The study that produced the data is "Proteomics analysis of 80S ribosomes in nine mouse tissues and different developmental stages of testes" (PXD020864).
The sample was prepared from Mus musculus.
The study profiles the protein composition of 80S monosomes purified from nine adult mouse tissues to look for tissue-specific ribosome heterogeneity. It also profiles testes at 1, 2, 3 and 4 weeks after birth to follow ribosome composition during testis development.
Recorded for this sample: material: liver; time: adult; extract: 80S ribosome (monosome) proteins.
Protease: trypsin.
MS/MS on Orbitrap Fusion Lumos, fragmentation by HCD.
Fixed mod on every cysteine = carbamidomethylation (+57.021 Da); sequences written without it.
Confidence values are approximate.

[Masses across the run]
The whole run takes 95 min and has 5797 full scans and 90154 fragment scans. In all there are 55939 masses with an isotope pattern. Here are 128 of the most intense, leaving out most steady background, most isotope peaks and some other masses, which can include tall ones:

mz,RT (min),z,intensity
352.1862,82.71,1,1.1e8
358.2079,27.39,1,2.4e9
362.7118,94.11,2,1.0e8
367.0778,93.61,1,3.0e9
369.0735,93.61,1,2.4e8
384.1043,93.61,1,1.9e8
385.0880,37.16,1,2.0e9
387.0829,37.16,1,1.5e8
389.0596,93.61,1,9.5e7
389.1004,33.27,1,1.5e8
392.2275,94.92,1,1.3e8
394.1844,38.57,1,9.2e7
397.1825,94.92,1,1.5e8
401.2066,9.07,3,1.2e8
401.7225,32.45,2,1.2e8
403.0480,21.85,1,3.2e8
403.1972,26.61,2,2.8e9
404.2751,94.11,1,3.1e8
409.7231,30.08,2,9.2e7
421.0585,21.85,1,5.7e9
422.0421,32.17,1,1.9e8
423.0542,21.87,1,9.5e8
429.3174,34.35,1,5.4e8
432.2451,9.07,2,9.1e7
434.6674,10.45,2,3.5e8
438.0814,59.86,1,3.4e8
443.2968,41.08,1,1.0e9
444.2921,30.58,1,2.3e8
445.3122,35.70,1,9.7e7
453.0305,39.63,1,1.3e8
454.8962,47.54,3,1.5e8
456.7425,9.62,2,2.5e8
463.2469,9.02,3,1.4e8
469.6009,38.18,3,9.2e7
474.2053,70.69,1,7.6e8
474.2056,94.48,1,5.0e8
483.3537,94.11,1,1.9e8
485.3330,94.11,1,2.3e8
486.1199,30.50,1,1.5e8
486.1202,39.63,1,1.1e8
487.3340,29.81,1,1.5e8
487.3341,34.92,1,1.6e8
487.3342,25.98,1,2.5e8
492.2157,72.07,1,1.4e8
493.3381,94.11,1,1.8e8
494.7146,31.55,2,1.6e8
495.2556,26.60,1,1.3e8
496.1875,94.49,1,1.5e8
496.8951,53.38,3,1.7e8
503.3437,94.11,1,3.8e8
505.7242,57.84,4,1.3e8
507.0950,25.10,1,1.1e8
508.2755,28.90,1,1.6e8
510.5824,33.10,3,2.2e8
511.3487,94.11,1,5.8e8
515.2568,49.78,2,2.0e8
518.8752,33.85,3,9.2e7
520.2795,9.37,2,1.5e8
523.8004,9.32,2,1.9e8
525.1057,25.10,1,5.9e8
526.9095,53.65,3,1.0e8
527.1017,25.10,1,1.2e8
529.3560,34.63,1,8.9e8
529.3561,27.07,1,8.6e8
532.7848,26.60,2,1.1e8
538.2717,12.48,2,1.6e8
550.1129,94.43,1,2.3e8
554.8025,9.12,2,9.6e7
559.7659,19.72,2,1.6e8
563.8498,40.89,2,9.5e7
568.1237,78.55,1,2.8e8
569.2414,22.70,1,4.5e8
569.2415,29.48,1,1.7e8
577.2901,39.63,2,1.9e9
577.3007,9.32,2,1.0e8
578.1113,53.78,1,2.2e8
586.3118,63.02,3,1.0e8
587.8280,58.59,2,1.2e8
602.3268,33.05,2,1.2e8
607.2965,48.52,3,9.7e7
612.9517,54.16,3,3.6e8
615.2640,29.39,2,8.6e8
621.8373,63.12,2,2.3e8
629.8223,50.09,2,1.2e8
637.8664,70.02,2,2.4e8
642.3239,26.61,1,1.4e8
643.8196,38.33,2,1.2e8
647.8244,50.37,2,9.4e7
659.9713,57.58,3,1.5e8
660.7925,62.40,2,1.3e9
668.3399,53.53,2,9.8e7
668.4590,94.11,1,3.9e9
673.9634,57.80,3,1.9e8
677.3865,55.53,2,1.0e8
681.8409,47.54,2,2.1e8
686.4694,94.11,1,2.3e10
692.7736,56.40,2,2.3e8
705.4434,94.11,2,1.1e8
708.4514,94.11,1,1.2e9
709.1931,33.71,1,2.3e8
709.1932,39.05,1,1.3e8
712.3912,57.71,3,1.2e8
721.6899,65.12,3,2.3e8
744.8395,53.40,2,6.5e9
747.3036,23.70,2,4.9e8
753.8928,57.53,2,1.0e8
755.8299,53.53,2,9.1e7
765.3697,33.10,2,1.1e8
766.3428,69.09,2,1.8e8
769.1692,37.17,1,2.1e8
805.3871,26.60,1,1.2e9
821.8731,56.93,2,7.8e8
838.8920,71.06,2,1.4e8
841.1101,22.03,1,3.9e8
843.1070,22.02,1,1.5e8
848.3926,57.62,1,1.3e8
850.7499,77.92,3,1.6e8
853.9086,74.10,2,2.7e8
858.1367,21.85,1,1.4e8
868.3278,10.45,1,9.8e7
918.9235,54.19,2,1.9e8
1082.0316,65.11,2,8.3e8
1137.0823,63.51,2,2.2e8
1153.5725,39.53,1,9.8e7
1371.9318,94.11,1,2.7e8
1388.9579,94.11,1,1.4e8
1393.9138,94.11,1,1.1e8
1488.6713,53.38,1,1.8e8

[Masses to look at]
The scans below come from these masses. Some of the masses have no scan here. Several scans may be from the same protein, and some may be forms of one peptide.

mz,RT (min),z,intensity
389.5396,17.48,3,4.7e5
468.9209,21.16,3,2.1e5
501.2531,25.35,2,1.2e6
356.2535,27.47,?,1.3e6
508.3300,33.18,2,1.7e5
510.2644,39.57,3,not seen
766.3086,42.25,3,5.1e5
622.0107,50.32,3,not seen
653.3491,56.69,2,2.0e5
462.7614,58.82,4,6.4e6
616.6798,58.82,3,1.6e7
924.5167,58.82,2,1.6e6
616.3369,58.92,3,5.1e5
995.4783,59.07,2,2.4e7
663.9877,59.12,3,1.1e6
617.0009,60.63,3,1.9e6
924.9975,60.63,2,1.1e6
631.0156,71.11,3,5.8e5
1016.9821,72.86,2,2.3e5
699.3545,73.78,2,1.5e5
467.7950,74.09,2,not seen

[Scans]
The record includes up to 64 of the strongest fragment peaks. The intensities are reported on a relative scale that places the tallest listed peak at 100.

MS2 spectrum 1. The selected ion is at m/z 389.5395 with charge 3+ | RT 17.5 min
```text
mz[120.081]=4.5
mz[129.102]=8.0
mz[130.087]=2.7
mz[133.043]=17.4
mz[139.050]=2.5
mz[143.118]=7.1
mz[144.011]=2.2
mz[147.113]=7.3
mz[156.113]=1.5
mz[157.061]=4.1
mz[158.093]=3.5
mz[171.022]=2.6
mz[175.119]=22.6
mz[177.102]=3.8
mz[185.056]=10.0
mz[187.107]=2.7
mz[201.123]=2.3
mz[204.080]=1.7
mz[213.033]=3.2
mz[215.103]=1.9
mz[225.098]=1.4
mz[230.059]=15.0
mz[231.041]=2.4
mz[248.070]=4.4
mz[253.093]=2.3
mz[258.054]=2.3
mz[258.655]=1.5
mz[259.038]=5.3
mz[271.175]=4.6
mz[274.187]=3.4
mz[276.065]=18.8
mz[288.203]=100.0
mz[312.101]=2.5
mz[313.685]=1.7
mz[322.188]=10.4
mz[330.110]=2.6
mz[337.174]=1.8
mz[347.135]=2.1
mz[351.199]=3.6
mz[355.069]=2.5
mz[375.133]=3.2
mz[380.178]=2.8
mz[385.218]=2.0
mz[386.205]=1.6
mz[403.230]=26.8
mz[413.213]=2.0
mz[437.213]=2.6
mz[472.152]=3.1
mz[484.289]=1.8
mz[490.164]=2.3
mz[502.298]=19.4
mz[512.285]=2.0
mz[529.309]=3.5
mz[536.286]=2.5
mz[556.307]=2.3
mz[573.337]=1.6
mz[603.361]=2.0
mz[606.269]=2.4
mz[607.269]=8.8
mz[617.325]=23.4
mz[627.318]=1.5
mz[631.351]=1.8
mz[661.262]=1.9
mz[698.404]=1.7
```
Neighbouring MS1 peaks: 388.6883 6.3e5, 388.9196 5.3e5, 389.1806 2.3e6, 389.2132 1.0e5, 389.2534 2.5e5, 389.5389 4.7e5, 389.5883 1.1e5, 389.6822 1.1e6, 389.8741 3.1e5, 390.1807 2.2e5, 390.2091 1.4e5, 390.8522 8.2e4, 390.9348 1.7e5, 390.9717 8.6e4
Explained peaks:
175.119,y(1)
322.188,y(2)
437.213,y(3)
536.286,y(4)
337.174,y(5)^2
351.199,y(8)^3
253.093,b(2)
158.093,y(1)-NH3
225.098,a(2)
120.081,F immonium
Call: DHKLHVDFR
Posterior probability: 90%
Other possibilities: none
Protein: Small ribosomal subunit protein mS40 (Mrps18b, Q99N84)

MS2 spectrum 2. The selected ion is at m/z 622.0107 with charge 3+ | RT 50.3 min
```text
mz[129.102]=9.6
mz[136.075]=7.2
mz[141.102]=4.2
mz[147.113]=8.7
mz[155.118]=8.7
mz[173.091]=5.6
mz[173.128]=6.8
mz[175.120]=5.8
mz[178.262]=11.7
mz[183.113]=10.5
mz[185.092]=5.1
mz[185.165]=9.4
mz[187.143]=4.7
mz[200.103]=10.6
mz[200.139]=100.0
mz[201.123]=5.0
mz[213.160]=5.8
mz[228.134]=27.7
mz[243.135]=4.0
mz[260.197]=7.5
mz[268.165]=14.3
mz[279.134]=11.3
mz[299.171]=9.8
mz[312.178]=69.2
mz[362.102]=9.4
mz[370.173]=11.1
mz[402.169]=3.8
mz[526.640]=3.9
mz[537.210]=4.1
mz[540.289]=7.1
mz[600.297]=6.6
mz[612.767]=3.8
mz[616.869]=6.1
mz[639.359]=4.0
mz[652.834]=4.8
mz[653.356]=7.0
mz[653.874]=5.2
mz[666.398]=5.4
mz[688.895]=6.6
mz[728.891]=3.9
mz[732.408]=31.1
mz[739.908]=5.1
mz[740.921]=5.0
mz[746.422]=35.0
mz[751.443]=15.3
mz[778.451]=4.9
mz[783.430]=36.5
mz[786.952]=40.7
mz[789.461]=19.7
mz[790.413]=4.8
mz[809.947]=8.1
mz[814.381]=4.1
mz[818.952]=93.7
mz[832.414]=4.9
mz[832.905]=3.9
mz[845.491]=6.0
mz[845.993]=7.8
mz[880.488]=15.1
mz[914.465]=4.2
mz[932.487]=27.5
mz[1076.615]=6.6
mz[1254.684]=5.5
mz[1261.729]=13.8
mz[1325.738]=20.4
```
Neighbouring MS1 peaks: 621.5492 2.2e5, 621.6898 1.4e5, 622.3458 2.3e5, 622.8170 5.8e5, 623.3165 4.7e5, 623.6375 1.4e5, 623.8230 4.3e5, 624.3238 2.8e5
Explained peaks:
175.120,y(1)
312.178,y(2)
540.289,y(4)
639.359,y(5)
1076.615,y(10)
616.869,y(11)^2
666.398,y(12)^2
739.908,y(13)^2
783.430,y(14)^2
818.952,y(15)^2
228.134,b(2)
299.171,b(3)
786.952,y(15)-CH4SO^2
809.947,y(15)-H2O^2
653.874,b(13)-H2O^2
200.139,a(2)
185.165,internal LV-CO
213.160,internal LV
Call: NIASM[Oxidation]VRPGGLLVIDHR
Posterior probability: 99%
Other possibilities: none
Protein: Glycine N-methyltransferase (Gnmt, Q9QXF8)

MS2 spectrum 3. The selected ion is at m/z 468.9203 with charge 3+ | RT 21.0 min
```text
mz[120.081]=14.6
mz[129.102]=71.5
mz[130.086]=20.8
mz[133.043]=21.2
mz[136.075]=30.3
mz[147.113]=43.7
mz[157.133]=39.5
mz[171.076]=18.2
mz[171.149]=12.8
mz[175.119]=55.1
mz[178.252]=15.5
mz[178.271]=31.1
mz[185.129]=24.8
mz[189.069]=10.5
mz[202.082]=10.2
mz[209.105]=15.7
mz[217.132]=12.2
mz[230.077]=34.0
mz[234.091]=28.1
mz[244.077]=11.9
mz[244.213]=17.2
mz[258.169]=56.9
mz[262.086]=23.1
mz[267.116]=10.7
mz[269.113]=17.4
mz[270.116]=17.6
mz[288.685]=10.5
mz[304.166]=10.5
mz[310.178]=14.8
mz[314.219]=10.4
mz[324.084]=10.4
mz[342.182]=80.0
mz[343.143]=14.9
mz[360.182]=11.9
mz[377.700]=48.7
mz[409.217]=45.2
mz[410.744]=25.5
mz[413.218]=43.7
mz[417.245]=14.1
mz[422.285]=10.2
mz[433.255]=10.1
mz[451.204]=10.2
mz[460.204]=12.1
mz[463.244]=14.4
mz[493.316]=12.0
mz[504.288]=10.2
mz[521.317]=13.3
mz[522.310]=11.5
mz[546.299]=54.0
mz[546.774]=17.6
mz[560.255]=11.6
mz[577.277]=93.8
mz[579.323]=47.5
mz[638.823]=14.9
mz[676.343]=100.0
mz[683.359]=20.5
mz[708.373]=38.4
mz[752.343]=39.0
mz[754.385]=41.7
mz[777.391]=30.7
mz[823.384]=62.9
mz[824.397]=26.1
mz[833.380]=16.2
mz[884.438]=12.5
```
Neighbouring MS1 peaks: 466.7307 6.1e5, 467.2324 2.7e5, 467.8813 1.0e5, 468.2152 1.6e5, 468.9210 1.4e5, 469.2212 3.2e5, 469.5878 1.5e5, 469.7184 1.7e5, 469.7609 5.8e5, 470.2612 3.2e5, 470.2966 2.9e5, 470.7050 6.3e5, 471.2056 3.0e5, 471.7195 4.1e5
Explained peaks:
147.113,y(1)
493.316,y(4)
884.438,y(7)
546.774,y(9)^2
638.823,y(11)^2
521.317,b(5)
129.102,y(1)-H2O
130.086,y(1)-NH3
433.255,b(4)-NH3
217.132,b(4)-NH3^2
504.288,b(5)-NH3
463.244,precursor-NH3^3
120.081,F immonium
Call: KLAHAMMEAFKK
Posterior probability: 90%
Other possibilities: none
Protein: PTB-containing, cubilin and LRP1-interacting protein (Pid1, Q3UBG2)
Likely also present: CTVCLER/2 at m/z 469.21, with y(1) 175.119, b(2) 262.086, y(3) 417.245, y(4) 577.277, y(5) 676.343, y(6) 777.391

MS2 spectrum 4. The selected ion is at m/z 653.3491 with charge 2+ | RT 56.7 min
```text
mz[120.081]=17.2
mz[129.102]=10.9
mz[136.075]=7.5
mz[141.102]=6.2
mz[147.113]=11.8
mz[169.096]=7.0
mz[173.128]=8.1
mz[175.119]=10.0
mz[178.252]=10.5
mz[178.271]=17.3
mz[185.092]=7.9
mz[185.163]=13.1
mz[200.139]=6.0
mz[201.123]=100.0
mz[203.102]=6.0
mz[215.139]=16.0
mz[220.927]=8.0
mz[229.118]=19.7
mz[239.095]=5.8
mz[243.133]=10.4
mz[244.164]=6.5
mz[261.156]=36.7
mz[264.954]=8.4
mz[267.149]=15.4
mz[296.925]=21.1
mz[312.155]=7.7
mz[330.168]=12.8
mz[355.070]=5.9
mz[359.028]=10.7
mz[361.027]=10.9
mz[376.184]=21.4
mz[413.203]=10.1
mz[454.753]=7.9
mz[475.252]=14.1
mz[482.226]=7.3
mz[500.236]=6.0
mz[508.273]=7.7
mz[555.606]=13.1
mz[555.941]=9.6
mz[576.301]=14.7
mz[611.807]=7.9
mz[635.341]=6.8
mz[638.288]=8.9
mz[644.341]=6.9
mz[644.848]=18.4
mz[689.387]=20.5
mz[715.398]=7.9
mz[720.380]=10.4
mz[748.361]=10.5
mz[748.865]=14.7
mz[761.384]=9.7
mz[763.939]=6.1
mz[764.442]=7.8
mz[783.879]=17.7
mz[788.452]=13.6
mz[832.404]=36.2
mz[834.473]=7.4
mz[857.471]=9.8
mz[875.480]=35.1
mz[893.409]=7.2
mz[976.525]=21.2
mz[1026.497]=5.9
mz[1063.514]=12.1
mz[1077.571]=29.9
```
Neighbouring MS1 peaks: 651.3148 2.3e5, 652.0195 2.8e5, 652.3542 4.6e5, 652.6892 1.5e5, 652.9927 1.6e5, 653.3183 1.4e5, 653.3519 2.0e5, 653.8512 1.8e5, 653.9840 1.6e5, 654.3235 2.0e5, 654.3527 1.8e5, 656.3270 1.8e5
Explained peaks:
147.113,y(1)
261.156,y(2)
376.184,y(3)
475.252,y(4)
576.301,y(5)
689.387,y(6)
788.452,y(7)
875.480,y(8)
976.525,y(9)
1077.571,y(10)
229.118,b(2)
330.168,b(3)
129.102,y(1)-H2O
857.471,y(8)-H2O
312.155,b(3)-H2O
413.203,b(4)-H2O
500.236,b(5)-H2O
201.123,a(2)
644.341,precursor-H2O^2
644.848,precursor-NH3^2
185.092,internal TT-H2O
203.102,internal TT
215.139,internal IT
Call: DITTSVLTVN[Deamidated]NK
Posterior probability: 95%
Other possibilities: DITTSVLTVNN[Deamidated]K (confidence 5%)
Localization is not certain.
Protein: Glycine N-methyltransferase (Gnmt, Q9QXF8)

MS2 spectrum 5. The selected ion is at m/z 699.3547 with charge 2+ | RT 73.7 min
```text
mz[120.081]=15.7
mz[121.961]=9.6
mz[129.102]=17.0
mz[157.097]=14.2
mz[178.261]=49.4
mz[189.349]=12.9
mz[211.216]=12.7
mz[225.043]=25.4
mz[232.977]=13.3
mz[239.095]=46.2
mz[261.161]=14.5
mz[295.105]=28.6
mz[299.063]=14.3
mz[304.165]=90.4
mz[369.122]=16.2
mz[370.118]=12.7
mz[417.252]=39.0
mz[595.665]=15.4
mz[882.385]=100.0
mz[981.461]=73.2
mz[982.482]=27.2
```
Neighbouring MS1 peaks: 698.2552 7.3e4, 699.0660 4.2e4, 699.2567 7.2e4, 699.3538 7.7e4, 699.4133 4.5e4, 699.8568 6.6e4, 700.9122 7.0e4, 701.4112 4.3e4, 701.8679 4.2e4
Explained peaks:
882.385,y(9)
981.461,y(10)
157.097,b(1)
304.165,b(2)
417.252,b(3)
129.102,a(1)
261.161,internal FI
120.081,F immonium
Call: [Carbamyl]-LFIVGSNSSSSTR
Posterior probability: 40%
Other possibilities: none
Protein: Glutamate--cysteine ligase regulatory subunit (Gclm, O09172), if the peptide is right

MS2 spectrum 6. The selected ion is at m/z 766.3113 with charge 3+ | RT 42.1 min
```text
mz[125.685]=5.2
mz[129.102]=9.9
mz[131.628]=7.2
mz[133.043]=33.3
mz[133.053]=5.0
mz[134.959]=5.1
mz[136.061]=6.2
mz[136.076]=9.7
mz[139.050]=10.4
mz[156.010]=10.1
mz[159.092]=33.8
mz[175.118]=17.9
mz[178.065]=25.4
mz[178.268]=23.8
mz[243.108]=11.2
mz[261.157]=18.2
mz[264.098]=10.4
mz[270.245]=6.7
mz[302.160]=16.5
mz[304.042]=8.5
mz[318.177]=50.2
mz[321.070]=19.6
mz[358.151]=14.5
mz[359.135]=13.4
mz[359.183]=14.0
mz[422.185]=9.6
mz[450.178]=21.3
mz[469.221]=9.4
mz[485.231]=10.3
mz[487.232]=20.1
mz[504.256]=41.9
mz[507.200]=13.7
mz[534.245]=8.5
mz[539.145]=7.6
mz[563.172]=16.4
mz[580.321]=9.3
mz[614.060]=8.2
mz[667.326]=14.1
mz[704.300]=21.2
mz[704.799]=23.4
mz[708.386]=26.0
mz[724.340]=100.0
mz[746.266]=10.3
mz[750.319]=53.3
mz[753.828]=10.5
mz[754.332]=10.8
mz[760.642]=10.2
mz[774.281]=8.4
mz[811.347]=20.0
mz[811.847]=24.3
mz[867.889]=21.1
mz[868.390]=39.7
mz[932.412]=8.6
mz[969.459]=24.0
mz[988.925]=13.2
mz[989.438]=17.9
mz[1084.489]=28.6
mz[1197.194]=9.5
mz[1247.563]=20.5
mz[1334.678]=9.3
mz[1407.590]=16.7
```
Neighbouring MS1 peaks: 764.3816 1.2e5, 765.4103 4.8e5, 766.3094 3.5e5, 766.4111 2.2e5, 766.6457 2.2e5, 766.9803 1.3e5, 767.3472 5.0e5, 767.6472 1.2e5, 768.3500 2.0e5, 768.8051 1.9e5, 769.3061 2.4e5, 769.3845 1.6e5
Explained peaks:
175.118,y(1)
580.321,y(4)
708.386,y(6)
969.459,y(8)
485.231,y(8)^2
1084.489,y(9)
1247.563,y(10)
1407.590,y(11)
704.300,y(11)^2
753.828,y(12)^2
811.347,y(13)^2
867.889,y(14)^2
988.925,y(16)^2
321.070,b(2)
563.172,b(4)
133.043,a(1)
760.642,precursor-NH3^3
243.108,internal GAN
136.076,Y immonium
704.799,y(11)^2 iso1
754.332,y(12)^2 iso1
811.847,y(13)^2 iso1
868.390,y(14)^2 iso1
Call: CCNQLDVCYDTCGANKYR
Posterior probability: 99%
Other possibilities: none
Protein: Group XIIB secretory phospholipase A2-like protein (Pla2g12b, Q99P27)

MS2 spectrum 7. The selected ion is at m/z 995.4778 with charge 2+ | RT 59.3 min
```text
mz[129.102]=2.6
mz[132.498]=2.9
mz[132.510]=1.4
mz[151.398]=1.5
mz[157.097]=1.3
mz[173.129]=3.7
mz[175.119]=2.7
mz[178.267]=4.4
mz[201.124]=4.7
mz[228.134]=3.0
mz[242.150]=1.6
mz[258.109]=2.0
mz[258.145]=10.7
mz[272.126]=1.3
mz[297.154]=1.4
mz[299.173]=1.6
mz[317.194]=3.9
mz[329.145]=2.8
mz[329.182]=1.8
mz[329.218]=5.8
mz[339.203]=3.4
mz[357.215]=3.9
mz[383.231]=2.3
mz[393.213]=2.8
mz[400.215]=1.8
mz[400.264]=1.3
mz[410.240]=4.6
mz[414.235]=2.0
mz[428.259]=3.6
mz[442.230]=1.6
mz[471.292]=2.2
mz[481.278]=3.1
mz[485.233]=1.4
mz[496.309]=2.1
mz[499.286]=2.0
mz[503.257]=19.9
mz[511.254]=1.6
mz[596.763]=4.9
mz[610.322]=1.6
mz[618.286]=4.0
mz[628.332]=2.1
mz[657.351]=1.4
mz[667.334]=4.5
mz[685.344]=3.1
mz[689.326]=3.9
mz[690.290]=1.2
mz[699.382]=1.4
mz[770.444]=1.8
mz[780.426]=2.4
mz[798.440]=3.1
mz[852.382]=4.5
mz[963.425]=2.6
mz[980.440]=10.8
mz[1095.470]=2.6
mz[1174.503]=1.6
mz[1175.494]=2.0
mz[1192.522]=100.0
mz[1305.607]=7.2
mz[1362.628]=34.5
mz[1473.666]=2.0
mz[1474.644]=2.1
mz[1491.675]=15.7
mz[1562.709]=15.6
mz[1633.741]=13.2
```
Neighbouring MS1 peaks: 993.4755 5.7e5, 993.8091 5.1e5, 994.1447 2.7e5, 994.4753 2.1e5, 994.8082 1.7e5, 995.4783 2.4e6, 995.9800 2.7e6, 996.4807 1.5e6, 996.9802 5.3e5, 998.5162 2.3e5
Explained peaks:
175.119,y(1)
317.194,y(3)
503.257,y(5)
618.286,y(6)
689.326,y(7)
852.382,y(8)
980.440,y(9)
1095.470,y(10)
1192.522,y(11)
596.763,y(11)^2
1305.607,y(12)
1362.628,y(13)
1491.675,y(14)
1562.709,y(15)
1633.741,y(16)
201.124,b(2)
258.145,b(3)
357.215,b(4)
499.286,b(6)
628.332,b(7)
685.344,b(8)
798.440,b(9)
963.425,y(9)-NH3
1174.503,y(11)-H2O
1175.494,y(11)-NH3
1473.666,y(14)-H2O
1474.644,y(14)-NH3
339.203,b(4)-H2O
410.240,b(5)-H2O
481.278,b(6)-H2O
610.322,b(7)-H2O
667.334,b(8)-H2O
780.426,b(9)-H2O
173.129,a(2)
329.218,a(4)
471.292,a(6)
770.444,a(9)
129.102,internal GV-CO
157.097,internal GV
228.134,internal GVA
242.150,internal VAA
258.109,internal AEG
272.126,internal AAE
299.173,internal GVAA
329.145,internal AAEG
Call: SLGVAAEGLPDQYADGEAAR
Posterior probability: 99%
Other possibilities: none
Protein: Glycine N-methyltransferase (Gnmt, Q9QXF8)

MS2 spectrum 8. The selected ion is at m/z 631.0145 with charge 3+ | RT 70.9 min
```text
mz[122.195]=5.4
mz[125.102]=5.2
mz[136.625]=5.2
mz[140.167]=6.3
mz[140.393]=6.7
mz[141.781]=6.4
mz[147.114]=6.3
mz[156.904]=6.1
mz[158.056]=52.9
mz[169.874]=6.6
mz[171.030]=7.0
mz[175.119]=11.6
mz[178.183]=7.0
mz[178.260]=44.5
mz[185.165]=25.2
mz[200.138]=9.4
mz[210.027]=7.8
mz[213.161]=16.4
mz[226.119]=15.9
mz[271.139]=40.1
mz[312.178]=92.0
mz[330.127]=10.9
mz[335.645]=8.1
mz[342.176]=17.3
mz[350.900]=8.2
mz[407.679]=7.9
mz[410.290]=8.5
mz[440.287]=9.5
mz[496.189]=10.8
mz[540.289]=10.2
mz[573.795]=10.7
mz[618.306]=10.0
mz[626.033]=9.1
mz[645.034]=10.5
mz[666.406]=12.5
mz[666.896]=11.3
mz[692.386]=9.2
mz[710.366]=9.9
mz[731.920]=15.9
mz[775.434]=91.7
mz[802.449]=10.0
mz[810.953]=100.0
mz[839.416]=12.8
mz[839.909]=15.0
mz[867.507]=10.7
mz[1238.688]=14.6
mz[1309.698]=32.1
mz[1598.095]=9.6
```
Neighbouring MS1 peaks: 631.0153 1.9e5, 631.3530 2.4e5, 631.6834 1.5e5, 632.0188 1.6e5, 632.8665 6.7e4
Compared with scan 2, this peptide measures about 27.01 Da heavier. Recurring here: that scan's y(1), y(2), y(4) and y(12)^2.
Explained peaks:
175.119,y(1)
312.178,y(2)
540.289,y(4)
666.406,y(12)^2
731.920,y(13)^2
775.434,y(14)^2
810.953,y(15)^2
158.056,b(1)
271.139,b(2)
342.176,b(3)
802.449,y(15)-NH3^2
185.165,internal LV-CO
213.161,internal LV
Call: [Carbamyl]-NIASMVRPGGLLVIDHR
Posterior probability: 85%
Other possibilities: none
Protein: Glycine N-methyltransferase (Gnmt, Q9QXF8)

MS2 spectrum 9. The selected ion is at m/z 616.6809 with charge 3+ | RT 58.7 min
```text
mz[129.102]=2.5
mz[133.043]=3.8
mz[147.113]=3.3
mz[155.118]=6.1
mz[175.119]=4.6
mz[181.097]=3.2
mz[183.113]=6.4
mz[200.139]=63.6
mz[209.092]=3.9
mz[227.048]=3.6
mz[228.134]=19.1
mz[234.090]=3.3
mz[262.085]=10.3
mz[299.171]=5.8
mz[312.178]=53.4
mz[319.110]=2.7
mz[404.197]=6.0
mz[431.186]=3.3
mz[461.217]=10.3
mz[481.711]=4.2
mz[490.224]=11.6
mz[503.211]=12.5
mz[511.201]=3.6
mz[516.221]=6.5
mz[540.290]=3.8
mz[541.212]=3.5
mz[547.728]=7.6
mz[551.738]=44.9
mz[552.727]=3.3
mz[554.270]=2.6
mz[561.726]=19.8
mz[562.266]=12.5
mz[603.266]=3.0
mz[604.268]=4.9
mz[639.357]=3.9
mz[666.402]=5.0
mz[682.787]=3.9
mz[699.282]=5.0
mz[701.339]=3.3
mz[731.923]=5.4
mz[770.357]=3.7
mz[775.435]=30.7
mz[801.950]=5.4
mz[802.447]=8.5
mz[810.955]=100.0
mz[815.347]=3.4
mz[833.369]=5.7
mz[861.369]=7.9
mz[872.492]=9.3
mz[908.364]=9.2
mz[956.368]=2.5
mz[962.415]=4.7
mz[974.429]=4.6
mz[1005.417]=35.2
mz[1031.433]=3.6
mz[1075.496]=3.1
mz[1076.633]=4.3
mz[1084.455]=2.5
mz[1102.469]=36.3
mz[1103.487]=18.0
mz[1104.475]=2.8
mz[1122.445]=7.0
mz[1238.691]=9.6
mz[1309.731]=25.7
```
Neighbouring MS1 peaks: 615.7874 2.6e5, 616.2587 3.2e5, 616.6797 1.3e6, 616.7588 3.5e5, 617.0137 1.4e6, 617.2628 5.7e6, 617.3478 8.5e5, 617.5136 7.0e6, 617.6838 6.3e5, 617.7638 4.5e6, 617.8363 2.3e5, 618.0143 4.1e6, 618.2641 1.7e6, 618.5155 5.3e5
Against scan 2, the neutral mass is about 15.99 Da lighter. Recurring here: that scan's b(2), b(3), y(1), y(2), y(4), y(5) and y(12)^2. Shifted by that mass, divided by the ion's charge: that scan's y(13)^2 to 731.923, y(14)^2 to 775.435, y(15)^2 to 810.955.
Explained peaks:
175.119,y(1)
312.178,y(2)
540.290,y(4)
639.357,y(5)
666.402,y(12)^2
731.923,y(13)^2
775.435,y(14)^2
810.955,y(15)^2
228.134,b(2)
299.171,b(3)
801.950,y(15)-H2O^2
802.447,y(15)-NH3^2
200.139,a(2)
Call: NIASMVRPGGLLVIDHR
Posterior probability: 99%
Other possibilities: none
Protein: Glycine N-methyltransferase (Gnmt, Q9QXF8)

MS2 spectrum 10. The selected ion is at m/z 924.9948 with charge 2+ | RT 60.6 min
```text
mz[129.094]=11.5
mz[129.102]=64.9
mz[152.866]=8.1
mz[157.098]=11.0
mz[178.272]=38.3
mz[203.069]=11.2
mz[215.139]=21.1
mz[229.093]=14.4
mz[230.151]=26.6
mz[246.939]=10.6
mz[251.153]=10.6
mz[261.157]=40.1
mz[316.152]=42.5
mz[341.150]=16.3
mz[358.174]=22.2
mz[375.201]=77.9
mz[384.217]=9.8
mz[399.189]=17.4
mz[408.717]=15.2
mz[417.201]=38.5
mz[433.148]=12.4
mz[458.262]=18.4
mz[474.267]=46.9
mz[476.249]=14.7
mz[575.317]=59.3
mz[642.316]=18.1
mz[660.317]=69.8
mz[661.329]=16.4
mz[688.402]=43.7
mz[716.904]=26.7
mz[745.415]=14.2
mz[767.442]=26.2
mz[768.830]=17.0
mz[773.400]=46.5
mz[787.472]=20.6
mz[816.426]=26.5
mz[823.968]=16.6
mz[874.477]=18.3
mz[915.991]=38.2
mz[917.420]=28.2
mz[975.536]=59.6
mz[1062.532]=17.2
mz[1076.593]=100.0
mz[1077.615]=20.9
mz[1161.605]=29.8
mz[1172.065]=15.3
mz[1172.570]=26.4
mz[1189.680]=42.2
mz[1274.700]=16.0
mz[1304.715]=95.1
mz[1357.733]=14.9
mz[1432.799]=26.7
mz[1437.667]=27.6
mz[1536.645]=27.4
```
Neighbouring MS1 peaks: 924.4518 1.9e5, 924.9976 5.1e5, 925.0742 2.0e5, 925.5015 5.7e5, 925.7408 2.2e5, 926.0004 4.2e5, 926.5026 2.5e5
Explained peaks:
261.157,y(2)
375.201,y(3)
474.267,y(4)
575.317,y(5)
688.402,y(6)
787.472,y(7)
975.536,y(9)
1076.593,y(10)
1189.680,y(11)
1304.715,y(12)
1432.799,y(13)
716.904,y(13)^2
767.442,y(14)^2
823.968,y(15)^2
203.069,b(2)
316.152,b(3)
417.201,b(4)
660.317,b(6)
773.400,b(7)
1062.532,b(10)
1161.605,b(11)
1274.700,b(12)
129.102,y(1)-H2O
358.174,y(3)-NH3
399.189,b(4)-H2O
642.316,b(6)-H2O
1357.733,b(13)-H2O
745.415,a(7)
915.991,precursor-H2O^2
215.139,internal LT
229.093,internal NN
230.151,internal TK
458.262,internal DLTK
Call: SDLTKDITTSVLTVNNK
Posterior probability: 99%
Other possibilities: none
Protein: Glycine N-methyltransferase (Gnmt, Q9QXF8)

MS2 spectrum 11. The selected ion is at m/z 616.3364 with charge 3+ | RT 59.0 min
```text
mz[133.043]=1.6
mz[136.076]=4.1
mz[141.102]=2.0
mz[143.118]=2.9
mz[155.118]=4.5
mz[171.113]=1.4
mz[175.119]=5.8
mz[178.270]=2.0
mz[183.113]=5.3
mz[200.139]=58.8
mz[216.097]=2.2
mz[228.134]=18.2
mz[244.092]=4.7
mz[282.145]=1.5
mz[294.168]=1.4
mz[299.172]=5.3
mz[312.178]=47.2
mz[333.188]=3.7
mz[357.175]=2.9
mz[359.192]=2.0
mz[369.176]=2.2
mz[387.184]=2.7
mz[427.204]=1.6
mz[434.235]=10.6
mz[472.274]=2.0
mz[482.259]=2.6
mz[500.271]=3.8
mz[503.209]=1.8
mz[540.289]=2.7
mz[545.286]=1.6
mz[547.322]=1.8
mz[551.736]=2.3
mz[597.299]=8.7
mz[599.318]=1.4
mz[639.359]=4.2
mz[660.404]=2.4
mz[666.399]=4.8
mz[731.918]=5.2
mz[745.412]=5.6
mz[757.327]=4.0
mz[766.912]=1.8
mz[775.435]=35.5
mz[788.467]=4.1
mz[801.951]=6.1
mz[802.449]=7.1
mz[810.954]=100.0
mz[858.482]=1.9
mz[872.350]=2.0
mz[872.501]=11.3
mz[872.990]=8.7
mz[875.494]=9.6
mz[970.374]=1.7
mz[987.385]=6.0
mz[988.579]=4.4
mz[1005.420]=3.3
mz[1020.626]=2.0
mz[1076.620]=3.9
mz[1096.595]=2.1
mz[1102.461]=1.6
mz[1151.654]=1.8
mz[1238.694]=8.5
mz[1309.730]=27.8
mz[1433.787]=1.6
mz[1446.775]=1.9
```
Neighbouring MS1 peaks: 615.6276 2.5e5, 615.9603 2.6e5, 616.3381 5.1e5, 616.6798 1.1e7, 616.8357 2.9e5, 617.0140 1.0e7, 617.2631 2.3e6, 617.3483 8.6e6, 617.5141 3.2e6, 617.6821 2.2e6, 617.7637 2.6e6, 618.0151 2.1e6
Explained peaks: -
Call: unassigned

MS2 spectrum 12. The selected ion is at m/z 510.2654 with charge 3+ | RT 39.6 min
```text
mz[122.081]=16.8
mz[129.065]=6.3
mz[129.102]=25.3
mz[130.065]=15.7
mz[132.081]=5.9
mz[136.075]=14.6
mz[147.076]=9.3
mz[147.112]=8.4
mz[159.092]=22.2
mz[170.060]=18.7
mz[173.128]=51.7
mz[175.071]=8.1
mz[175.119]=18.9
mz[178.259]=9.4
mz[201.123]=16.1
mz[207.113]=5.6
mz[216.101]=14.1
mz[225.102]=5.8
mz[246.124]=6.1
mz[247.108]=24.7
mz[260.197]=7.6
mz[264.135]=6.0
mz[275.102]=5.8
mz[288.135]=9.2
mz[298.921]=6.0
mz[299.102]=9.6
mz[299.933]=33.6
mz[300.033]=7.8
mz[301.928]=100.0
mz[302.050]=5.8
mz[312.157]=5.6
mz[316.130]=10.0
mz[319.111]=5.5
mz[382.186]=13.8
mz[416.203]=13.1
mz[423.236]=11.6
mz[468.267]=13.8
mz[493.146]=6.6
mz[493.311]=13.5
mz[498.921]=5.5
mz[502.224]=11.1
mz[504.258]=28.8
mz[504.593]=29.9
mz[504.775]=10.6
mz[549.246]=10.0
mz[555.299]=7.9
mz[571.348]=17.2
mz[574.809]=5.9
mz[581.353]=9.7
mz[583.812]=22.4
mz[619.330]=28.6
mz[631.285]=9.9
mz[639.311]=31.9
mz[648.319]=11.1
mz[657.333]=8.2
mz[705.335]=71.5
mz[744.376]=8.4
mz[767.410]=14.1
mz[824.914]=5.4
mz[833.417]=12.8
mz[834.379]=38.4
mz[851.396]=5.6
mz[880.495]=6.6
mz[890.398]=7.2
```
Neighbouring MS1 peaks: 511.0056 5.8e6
Explained peaks:
175.119,y(1)
423.236,y(3)
639.311,y(5)
767.410,y(6)
880.495,y(7)
504.775,y(9)^2
555.299,y(10)^2
583.812,y(11)^2
619.330,y(12)^2
574.809,y(11)-H2O^2
275.102,b(2)-NH3
631.285,b(7)-H2O
744.376,b(8)-H2O
264.135,a(2)
504.258,precursor-H2O^3
504.593,precursor-NH3^3
136.075,Y immonium
Call: QYAGTGALKTDFTR
Posterior probability: 90%
Other possibilities: none
Protein: Phosphatidylinositol-3-phosphatase SAC1 (Sacm1l, Q9EP69)

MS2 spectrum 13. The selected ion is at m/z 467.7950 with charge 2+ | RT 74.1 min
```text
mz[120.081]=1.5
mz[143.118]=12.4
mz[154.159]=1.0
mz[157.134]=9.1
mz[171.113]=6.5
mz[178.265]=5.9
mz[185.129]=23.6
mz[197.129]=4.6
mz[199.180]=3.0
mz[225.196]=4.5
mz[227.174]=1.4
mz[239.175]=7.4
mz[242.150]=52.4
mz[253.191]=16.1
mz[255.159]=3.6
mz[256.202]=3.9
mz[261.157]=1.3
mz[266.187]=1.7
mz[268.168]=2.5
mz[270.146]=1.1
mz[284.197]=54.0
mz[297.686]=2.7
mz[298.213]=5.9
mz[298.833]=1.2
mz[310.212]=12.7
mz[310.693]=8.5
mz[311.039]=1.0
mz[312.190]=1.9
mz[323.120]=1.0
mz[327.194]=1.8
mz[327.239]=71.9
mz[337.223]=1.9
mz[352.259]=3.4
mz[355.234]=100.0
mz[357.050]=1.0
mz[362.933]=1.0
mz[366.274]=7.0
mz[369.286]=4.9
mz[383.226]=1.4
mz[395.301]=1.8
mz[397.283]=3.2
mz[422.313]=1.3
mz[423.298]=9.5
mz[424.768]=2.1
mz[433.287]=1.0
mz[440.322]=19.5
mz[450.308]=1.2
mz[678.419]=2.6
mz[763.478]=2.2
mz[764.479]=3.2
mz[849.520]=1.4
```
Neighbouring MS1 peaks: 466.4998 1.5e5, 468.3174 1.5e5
Explained peaks:
764.479,y(6)
171.113,b(2)
242.150,b(3)
143.118,a(2)
Call: GIAYVKRK
Posterior probability: 65%
Other possibilities: none
Protein: Sodium channel protein type 1 subunit alpha (Scn1a, A2APX8), if the peptide is right

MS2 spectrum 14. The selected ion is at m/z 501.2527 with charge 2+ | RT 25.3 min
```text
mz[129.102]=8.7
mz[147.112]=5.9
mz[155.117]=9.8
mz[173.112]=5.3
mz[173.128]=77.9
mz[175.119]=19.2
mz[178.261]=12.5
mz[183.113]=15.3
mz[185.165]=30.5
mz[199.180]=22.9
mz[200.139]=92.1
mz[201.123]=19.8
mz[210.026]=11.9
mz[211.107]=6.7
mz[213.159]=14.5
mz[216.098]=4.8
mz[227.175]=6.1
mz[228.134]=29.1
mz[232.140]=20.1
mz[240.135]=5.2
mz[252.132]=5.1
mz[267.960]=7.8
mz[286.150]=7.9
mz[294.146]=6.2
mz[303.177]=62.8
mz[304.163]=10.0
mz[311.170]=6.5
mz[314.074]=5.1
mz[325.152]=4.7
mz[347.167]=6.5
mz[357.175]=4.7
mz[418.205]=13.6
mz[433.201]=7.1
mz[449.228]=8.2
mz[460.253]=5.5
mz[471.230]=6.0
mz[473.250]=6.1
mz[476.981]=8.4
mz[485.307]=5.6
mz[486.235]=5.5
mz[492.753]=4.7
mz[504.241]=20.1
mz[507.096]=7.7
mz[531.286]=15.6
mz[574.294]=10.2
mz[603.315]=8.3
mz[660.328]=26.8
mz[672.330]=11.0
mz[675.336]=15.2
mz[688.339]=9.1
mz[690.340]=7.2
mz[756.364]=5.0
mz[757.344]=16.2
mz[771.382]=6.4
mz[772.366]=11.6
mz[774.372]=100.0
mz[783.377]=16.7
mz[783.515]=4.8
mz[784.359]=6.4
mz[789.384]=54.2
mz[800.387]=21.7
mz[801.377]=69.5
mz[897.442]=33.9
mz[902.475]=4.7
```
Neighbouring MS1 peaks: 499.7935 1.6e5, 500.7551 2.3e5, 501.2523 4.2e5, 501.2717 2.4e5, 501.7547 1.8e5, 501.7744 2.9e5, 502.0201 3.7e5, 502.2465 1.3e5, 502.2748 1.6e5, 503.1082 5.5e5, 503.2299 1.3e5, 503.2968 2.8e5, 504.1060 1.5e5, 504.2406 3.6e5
Explained peaks:
175.119,y(1)
303.177,y(2)
418.205,y(3)
531.286,y(4)
660.328,y(5)
774.372,y(6)
228.134,b(2)
286.150,y(2)-NH3
756.364,y(6)-H2O
757.344,y(6)-NH3
211.107,b(2)-NH3
325.152,b(3)-NH3
200.139,a(2)
357.175,internal LNE
Call: NLNELDQR
Posterior probability: 99%
Other possibilities: none
Protein: Cis-retinol/3alpha hydroxysterol short-chain dehydrogenase-like protein (Rdh16f2, Q8K3M1)

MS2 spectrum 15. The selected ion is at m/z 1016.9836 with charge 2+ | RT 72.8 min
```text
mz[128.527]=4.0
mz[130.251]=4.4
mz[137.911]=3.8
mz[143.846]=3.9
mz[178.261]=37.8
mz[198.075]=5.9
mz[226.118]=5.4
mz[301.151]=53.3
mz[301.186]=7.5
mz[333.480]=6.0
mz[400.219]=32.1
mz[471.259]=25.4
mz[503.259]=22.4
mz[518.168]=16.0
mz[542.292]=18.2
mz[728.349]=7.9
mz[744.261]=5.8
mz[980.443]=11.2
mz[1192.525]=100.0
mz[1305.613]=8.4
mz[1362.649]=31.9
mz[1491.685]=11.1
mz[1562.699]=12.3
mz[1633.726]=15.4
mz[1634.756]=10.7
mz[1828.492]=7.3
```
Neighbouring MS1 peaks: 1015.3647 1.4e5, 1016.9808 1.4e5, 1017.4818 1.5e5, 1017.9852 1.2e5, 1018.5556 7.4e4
Explained peaks:
503.259,y(5)
980.443,y(9)
1192.525,y(11)
1305.613,y(12)
1362.649,y(13)
1491.685,y(14)
1562.699,y(15)
1633.726,y(16)
301.151,b(3)
400.219,b(4)
471.259,b(5)
542.292,b(6)
728.349,b(8)
226.118,b(2)-H2O
Call: [Carbamyl]-SLGVAAEGLPDQYADGEAAR
Posterior probability: 40%
Other possibilities: none
Protein: Glycine N-methyltransferase (Gnmt, Q9QXF8), if the peptide is right

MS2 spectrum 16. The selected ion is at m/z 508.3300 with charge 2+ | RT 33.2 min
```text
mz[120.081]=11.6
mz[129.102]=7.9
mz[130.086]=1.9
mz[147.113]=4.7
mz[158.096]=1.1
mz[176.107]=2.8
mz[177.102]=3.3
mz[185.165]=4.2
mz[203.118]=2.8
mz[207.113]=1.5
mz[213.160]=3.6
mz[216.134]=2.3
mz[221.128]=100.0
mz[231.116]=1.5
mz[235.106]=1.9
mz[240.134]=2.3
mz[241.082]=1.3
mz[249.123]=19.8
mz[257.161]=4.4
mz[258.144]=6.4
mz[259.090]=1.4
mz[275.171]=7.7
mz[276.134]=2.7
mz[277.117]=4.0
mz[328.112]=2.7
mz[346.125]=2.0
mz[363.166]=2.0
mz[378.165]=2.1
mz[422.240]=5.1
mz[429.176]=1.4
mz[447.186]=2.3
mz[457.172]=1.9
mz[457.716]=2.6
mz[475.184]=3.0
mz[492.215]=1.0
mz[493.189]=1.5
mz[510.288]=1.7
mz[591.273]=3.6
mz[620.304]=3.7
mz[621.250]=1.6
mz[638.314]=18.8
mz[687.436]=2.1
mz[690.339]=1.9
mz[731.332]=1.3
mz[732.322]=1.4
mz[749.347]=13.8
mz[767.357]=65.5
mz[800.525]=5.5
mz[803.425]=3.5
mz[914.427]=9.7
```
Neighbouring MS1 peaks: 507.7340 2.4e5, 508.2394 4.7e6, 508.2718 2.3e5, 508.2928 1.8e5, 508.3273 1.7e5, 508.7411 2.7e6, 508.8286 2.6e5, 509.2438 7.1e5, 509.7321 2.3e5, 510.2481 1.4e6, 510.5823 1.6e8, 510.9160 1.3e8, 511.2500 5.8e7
Explained peaks:
147.113,y(1)
687.436,y(6)
800.525,y(7)
216.134,b(2)
129.102,y(1)-H2O
130.086,y(1)-NH3
Call: SKLNVLTLK
Posterior probability: 90%
Other possibilities: none
Protein: PTB-containing, cubilin and LRP1-interacting protein (Pid1, Q3UBG2)
Likely also present: TFEESFQK/2 at m/z 508.24, with b(2) 249.123, y(2) 275.171, b(3) 378.165, y(3) 422.240, y(5) 638.314, y(6) 767.357, y(7) 914.427

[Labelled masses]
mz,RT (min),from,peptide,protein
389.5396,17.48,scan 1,DHKLHVDFR,Mrps18b
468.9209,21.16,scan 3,KLAHAMMEAFKK,Pid1
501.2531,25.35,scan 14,NLNELDQR,Rdh16f2
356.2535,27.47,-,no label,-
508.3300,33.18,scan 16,SKLNVLTLK,Pid1
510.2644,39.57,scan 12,QYAGTGALKTDFTR,Sacm1l
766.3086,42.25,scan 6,CCNQLDVCYDTCGANKYR,Pla2g12b
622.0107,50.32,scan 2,NIASM[Oxidation]VRPGGLLVIDHR,Gnmt
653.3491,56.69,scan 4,DITTSVLTVN[Deamidated]NK (site uncertain),Gnmt
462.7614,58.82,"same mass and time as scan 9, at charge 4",NIASMVRPGGLLVIDHR,Gnmt
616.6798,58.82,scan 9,NIASMVRPGGLLVIDHR,Gnmt
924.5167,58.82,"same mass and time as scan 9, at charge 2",NIASMVRPGGLLVIDHR,Gnmt
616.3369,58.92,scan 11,no label,-
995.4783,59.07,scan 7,SLGVAAEGLPDQYADGEAAR,Gnmt
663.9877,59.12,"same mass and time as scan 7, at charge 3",SLGVAAEGLPDQYADGEAAR,Gnmt
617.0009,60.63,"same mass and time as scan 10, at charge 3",SDLTKDITTSVLTVNNK,Gnmt
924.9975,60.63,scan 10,SDLTKDITTSVLTVNNK,Gnmt
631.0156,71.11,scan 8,[Carbamyl]-NIASMVRPGGLLVIDHR,Gnmt
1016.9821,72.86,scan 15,[Carbamyl]-SLGVAAEGLPDQYADGEAAR (only a guess),"Gnmt, if the peptide is right"
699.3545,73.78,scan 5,[Carbamyl]-LFIVGSNSSSSTR (only a guess),"Gclm, if the peptide is right"
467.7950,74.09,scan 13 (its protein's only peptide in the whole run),GIAYVKRK (uncertain),"Scn1a, if the peptide is right (rests on one peptide)"

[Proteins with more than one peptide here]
- Scans 2, 4, 7, 8, 9 and 10: 4 peptides of Glycine N-methyltransferase (Gnmt, Q9QXF8). These scans cover residues 10-29, 160-176 and 197-213 of its 293 residues. Scan 15 may belong here too.
- Scans 3 and 16: 2 peptides of PTB-containing, cubilin and LRP1-interacting protein (Pid1, Q3UBG2). These scans cover residues 18-26 and 177-188 of its 217 residues.